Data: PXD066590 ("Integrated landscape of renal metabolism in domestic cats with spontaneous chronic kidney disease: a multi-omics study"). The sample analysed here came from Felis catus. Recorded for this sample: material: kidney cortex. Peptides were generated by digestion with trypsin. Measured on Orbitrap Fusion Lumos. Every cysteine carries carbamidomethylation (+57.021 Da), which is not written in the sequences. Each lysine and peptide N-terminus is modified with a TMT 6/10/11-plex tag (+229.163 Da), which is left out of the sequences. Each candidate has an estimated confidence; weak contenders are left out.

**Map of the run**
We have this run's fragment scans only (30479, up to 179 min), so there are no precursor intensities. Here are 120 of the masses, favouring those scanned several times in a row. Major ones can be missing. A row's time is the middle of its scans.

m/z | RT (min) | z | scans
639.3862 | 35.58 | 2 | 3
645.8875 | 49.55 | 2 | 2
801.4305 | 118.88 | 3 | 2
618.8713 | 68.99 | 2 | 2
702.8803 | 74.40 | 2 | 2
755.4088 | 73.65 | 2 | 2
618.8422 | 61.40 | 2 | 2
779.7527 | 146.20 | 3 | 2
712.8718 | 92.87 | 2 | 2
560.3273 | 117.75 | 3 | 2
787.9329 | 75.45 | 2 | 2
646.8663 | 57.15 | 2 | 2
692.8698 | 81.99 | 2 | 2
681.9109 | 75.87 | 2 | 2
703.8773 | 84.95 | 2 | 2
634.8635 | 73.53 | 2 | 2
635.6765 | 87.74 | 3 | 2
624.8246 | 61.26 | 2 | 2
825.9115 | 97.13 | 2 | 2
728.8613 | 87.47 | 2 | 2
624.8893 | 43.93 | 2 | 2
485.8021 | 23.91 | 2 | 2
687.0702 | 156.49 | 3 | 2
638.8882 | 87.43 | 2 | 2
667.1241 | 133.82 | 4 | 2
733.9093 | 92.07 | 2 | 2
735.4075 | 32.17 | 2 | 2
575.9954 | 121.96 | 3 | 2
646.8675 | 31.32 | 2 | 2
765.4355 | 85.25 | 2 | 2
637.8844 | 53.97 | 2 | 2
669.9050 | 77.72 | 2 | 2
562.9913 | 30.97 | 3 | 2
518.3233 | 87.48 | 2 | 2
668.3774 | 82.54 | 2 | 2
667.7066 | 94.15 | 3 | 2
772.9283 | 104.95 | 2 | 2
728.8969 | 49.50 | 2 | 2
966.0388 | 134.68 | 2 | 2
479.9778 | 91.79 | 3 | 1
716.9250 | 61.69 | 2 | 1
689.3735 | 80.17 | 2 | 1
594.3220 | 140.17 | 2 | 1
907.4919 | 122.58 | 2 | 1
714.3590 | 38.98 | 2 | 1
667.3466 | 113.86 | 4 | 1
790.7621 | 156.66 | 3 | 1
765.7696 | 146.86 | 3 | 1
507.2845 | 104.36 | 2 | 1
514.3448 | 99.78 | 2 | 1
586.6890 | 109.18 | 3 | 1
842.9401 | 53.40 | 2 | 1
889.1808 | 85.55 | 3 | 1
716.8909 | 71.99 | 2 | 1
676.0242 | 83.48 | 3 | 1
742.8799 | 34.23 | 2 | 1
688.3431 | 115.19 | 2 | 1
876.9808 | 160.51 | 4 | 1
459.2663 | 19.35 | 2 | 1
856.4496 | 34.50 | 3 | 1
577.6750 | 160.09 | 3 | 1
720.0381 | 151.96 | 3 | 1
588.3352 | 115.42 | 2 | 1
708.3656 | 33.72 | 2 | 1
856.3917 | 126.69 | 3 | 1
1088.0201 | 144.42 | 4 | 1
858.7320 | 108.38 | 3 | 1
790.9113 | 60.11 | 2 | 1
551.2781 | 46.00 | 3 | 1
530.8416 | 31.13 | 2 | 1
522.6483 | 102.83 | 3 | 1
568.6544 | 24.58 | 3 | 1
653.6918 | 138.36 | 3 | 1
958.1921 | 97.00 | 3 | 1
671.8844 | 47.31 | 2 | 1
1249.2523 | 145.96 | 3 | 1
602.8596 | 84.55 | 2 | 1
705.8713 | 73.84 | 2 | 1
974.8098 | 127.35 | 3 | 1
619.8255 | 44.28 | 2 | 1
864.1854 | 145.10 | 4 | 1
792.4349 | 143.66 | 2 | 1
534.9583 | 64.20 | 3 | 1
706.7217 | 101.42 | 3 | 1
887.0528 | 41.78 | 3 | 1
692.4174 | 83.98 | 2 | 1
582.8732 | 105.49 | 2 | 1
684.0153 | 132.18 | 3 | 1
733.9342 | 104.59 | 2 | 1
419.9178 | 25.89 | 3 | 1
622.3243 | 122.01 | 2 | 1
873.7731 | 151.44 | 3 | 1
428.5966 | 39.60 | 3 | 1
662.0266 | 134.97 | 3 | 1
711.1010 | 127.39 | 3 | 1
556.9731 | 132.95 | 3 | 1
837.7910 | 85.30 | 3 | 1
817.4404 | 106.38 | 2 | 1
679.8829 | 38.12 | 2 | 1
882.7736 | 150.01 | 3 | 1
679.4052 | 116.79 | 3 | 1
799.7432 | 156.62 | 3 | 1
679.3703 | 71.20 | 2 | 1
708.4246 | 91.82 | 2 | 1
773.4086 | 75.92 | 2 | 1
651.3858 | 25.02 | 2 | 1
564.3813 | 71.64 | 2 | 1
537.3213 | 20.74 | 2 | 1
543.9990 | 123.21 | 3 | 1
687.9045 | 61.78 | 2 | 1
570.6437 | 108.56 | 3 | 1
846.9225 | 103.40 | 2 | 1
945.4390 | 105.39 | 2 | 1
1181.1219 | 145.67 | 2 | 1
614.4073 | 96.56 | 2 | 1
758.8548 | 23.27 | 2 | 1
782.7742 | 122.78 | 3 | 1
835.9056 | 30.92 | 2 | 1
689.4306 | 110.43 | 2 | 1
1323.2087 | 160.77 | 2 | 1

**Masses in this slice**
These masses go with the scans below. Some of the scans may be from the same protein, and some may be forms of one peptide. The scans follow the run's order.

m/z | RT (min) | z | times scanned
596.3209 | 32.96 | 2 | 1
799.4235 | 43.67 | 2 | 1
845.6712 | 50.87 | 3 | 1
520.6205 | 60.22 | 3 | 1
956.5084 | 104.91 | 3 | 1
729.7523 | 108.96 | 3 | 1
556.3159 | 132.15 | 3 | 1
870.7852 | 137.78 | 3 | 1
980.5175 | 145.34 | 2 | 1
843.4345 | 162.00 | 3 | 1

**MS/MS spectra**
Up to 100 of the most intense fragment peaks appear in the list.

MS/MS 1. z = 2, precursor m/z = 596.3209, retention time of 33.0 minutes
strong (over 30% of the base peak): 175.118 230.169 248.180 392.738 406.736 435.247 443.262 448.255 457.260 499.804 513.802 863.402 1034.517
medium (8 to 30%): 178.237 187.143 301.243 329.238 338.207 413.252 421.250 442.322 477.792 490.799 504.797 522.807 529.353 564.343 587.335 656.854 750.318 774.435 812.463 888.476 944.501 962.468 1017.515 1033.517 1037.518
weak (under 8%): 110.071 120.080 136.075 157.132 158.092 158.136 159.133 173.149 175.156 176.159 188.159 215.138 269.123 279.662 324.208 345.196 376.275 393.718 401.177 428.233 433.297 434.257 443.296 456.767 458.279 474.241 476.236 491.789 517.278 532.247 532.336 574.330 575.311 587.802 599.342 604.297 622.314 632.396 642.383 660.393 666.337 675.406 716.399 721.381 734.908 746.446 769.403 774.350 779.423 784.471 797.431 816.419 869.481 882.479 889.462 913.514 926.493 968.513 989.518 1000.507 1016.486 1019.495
Best hit: VISMNNER (confidence 99%)
Assigned peaks:
| m/z | ion |
|---|---|
| 175.12 | y1 |
| 532.25 | y4 |
| 750.32 | y6 |
| 863.40 | y7 |
| 329.24 | b1 |
| 442.32 | b2 |
| 529.35 | b3 |
| 660.39 | b4 |
| 774.44 | b5 |
| 888.48 | b6 |
| 1017.52 | b7 |
| 158.09 | y1-NH3 |
| 401.18 | y3-NH3 |
| 642.38 | b4-H2O |
| 301.24 | a1 |
| 632.40 | a4 |
| 746.45 | a5 |
| 587.80 | p-NH3++ |
| 230.17 | intact tag |

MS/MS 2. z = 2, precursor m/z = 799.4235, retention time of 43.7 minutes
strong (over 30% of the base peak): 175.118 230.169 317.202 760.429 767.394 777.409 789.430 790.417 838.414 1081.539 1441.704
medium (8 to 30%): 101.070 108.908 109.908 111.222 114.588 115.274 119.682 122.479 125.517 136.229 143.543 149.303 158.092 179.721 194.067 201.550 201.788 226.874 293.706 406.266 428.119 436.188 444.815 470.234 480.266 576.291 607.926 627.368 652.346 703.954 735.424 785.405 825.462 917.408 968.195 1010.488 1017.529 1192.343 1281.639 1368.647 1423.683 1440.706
Best hit: SYTAADTAAQITR (confidence 99%)
Assigned peaks:
| m/z | ion |
|---|---|
| 175.12 | y1 |
| 760.43 | y7 |
| 1017.53 | y10 |
| 1281.64 | y12 |
| 317.20 | b1 |
| 480.27 | b2 |
| 652.35 | b4 |
| 838.41 | b6 |
| 1010.49 | b8 |
| 1081.54 | b9 |
| 158.09 | y1-NH3 |
| 790.42 | p-H2O++ |
| 101.07 | Imm-Q |
| 230.17 | intact tag |

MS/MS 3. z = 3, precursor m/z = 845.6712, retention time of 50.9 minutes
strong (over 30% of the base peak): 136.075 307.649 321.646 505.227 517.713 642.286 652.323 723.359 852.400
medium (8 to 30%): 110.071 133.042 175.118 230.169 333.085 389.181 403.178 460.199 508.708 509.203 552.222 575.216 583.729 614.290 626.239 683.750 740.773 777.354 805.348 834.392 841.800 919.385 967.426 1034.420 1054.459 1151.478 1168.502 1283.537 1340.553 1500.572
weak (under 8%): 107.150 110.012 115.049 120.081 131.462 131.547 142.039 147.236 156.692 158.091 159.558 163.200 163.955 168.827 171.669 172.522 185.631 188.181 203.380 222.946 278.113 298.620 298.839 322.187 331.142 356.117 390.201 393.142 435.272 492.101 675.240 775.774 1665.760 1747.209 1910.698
Best hit: no confident match
Some peaks fit a peptide that may have been co-isolated: CDHYNDCGDNSDEAGCLFR (3+, m/z 845.34): y1 175.12, y2 322.19, y3 435.27, b2 505.23, b3 642.29, y5 652.32, y6 723.36, b4 805.35, y7 852.40, y8 967.43, b6 1034.42, y9 1054.46, y10 1168.50, y11 1283.54, y12 1340.55

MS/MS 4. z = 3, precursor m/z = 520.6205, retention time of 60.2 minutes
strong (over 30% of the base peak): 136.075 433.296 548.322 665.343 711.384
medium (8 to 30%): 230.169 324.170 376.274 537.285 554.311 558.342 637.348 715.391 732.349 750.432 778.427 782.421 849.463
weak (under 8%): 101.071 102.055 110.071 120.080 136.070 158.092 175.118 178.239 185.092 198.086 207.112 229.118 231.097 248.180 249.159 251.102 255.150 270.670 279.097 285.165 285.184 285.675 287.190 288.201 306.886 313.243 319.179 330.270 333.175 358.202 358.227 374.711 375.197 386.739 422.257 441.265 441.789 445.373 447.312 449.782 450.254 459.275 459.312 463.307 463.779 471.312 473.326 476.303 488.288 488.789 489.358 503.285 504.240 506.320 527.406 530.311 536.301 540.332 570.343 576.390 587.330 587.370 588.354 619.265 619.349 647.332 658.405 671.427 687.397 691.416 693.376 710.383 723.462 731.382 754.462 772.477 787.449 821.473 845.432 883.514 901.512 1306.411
Best hit: GYSQLAYDGK (confidence 99%)
Assigned peaks:
| m/z | ion |
|---|---|
| 376.27 | y1 |
| 433.30 | y2 |
| 548.32 | y3 |
| 711.38 | y4 |
| 782.42 | y5 |
| 287.19 | b1 |
| 450.25 | b2 |
| 537.29 | b3 |
| 665.34 | b4 |
| 778.43 | b5 |
| 849.46 | b6 |
| 530.31 | y3-H2O |
| 693.38 | y4-H2O |
| 503.29 | y7-H2O++ |
| 647.33 | b4-H2O |
| 422.26 | a2 |
| 637.35 | a4 |
| 750.43 | a5 |
| 821.47 | a6 |
| 251.10 | internal YS |
| 279.10 | internal YD |
| 101.07 | Imm-Q |
| 136.08 | Imm-Y |
| 230.17 | intact tag |

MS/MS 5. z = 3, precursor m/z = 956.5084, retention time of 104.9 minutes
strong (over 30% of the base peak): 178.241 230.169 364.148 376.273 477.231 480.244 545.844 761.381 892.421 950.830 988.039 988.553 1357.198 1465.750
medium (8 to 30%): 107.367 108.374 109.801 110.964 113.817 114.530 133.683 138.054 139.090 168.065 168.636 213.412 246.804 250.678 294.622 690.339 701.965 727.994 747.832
Best hit: CSVNAMPQQMSLAEKEVEK at M+1 (confidence 90%)
Assigned peaks:
| m/z | ion |
|---|---|
| 376.27 | y1 |
| 545.84 | y5++ |
| 988.04 | y13++ |
| 477.23 | b2 |
| 690.34 | b4 |
| 761.38 | b5 |
| 892.42 | b6 |
| 230.17 | intact tag |

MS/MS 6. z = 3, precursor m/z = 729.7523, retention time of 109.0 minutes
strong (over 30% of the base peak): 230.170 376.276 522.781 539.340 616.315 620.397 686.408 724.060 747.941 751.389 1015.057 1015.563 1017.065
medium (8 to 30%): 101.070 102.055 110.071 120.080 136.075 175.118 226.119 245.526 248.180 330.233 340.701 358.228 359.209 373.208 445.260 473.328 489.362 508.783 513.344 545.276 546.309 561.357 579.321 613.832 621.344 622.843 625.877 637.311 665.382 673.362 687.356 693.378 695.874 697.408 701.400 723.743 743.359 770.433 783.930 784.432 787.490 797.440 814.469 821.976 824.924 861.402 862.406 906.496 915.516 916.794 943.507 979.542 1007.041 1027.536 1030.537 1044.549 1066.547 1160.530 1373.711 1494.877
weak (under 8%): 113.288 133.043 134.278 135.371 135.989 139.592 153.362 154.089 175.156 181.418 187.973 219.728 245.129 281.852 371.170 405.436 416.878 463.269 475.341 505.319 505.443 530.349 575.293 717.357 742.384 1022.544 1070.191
Best hit: QSTFPFESGKPFK (confidence 99%)
Assigned peaks:
| m/z | ion |
|---|---|
| 376.28 | y1 |
| 620.40 | y3 |
| 561.36 | y6++ |
| 625.88 | y7++ |
| 1494.88 | y9 |
| 747.94 | y9++ |
| 915.52 | y12++ |
| 358.23 | b1 |
| 445.26 | b2 |
| 546.31 | b3 |
| 693.38 | b4 |
| 1066.55 | b7 |
| 784.43 | b10++ |
| 906.50 | b12++ |
| 330.23 | a1 |
| 665.38 | a4 |
| 723.74 | p-H2O+++ |
| 101.07 | Imm-Q |
| 102.06 | Imm-E |
| 120.08 | Imm-F |
| 230.17 | intact tag |
Looks chimeric with: TREELGELSEQFYK (3+, m/z 729.73): y2 539.34, y3 686.41, y4 814.47, y5 943.51, y6 1030.54, b7 1044.55, b10 1373.71

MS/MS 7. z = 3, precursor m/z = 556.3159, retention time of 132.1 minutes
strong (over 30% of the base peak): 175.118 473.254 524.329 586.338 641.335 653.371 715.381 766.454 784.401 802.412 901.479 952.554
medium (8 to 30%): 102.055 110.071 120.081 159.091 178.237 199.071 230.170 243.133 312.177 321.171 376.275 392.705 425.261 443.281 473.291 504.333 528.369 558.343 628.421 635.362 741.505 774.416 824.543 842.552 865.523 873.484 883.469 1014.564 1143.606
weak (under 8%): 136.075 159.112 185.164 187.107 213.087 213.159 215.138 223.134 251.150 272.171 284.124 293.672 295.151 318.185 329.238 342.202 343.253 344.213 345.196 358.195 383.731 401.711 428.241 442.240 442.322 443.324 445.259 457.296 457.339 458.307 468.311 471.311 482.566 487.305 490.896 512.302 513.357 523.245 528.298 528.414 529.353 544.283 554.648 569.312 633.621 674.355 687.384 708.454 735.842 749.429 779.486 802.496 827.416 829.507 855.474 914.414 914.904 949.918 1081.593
Best hit: DQLESVLEVLHR (confidence 99%)
Assigned peaks:
| m/z | ion |
|---|---|
| 175.12 | y1 |
| 312.18 | y2 |
| 425.26 | y3 |
| 524.33 | y4 |
| 653.37 | y5 |
| 766.45 | y6 |
| 383.73 | y6++ |
| 865.52 | y7 |
| 952.55 | y8 |
| 1081.59 | y9 |
| 345.20 | b1 |
| 473.25 | b2 |
| 586.34 | b3 |
| 715.38 | b4 |
| 802.41 | b5 |
| 901.48 | b6 |
| 1014.56 | b7 |
| 1143.61 | b8 |
| 295.15 | y2-NH3 |
| 635.36 | y5-H2O |
| 318.19 | y5-H2O++ |
| 749.43 | y6-NH3 |
| 569.31 | b3-NH3 |
| 784.40 | b5-H2O |
| 883.47 | b6-H2O |
| 445.26 | a2 |
| 558.34 | a3 |
| 687.38 | a4 |
| 774.42 | a5 |
| 873.48 | a6 |
| 159.11 | internal SV-CO |
| 185.16 | internal VL-CO |
| 187.11 | internal SV |
| 213.16 | internal VL |
| 215.14 | internal LE-CO |
| 243.13 | internal LE |
| 251.15 | internal LH |
| 342.20 | internal VLE |
| 102.06 | Imm-E |
| 110.07 | Imm-H |
| 230.17 | intact tag |
Looks chimeric with: VVTVLTWPGTNPR (3+, m/z 556.99): y2 272.17, b3 529.35, y5 544.28, b4 628.42, y6 641.34, b5 741.51, y7 827.42, b6 842.55

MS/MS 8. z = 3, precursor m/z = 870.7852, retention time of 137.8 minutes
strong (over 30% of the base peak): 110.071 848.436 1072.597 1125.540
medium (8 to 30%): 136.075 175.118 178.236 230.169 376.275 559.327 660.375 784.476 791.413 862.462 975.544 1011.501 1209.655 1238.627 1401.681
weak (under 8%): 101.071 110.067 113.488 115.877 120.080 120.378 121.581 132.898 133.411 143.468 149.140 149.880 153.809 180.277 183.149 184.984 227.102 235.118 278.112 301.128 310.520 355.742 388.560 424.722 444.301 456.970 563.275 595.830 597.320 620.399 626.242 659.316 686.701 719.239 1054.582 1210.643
Best hit: TLDTMGYNLYHPLGSELTSIR (confidence 99%)
Assigned peaks:
| m/z | ion |
|---|---|
| 175.12 | y1 |
| 862.46 | y8 |
| 975.54 | y9 |
| 1072.60 | y10 |
| 1209.66 | y11 |
| 444.30 | b2 |
| 559.33 | b3 |
| 660.38 | b4 |
| 791.41 | b5 |
| 848.44 | b6 |
| 1011.50 | b7 |
| 1125.54 | b8 |
| 1238.63 | b9 |
| 1401.68 | b10 |
| 1054.58 | y10-H2O |
| 235.12 | internal HP |
| 278.11 | internal YN |
| 301.13 | internal YH |
| 597.32 | internal PLGSEL |
| 110.07 | Imm-H |
| 136.08 | Imm-Y |
| 230.17 | intact tag |

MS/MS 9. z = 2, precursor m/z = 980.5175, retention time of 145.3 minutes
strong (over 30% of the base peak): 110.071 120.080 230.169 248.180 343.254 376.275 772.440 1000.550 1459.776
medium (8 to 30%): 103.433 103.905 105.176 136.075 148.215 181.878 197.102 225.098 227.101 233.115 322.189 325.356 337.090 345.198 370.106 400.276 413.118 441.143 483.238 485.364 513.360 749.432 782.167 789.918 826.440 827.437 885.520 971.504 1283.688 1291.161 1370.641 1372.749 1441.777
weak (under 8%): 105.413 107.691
Best hit: LGISGDIDLTSASHTMI (confidence 99%)
Assigned peaks:
| m/z | ion |
|---|---|
| 343.25 | b1 |
| 400.28 | b2 |
| 513.36 | b3 |
| 772.44 | b6 |
| 885.52 | b7 |
| 1000.55 | b8 |
| 1372.75 | b12 |
| 1459.78 | b13 |
| 483.24 | y4-H2O |
| 1283.69 | b11-H2O |
| 1441.78 | b13-H2O |
| 789.92 | b14-H2O++ |
| 485.36 | a3 |
| 971.50 | p-H2O++ |
| 197.10 | internal SH-CO |
| 225.10 | internal SH |
| 110.07 | Imm-H |
| 230.17 | intact tag |

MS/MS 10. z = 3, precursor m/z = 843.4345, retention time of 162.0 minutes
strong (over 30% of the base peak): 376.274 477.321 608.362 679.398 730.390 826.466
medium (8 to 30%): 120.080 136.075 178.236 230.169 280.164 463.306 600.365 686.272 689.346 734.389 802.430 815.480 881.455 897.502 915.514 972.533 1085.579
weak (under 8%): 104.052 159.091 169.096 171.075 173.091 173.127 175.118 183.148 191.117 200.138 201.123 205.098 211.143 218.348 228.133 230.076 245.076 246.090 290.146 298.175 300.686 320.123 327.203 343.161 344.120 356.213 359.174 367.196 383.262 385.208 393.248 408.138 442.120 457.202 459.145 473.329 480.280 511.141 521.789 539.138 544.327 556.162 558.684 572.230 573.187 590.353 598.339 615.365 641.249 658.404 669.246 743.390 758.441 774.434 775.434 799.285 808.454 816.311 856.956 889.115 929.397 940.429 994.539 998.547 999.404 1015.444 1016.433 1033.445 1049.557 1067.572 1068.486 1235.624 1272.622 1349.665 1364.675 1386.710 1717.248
Best hit: no reliable match

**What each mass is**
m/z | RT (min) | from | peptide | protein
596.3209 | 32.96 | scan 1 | VISMNNER | PLVAP
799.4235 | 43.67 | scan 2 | SYTAADTAAQITR | a variant or close relative of Ig-like domain-containing protein (A0ABI7Z5P2)
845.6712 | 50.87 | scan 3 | not assigned | -
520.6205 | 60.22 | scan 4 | GYSQLAYDGK | a variant or close relative of Ig-like domain-containing protein (A0ABI7Z5P2)
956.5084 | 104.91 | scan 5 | CSVNAMPQQMSLAEKEVEK at M+1 | PITRM1
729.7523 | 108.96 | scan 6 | QSTFPFESGKPFK | LGALS3
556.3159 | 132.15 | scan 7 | DQLESVLEVLHR | PLEKHA5
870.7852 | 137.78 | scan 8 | TLDTMGYNLYHPLGSELTSIR | PLVAP
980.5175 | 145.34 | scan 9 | LGISGDIDLTSASHTMI | LGALS3
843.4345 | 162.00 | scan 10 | not assigned | -

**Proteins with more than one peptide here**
- Scans 1 and 8: 2 peptides of Plasmalemma vesicle associated protein (PLVAP, A0ABI8A7S7). These scans cover residues 123-130 and 248-268 of its 481 residues.
- Scans 2 and 4: 2 peptides of Ig-like domain-containing protein (A0ABI7Z5P2) or of its close relatives.
- Scans 6 and 9: 2 peptides of Galectin (LGALS3, A0ABI7Z349). These scans cover residues 227-239 and 274-290 of its 290 residues.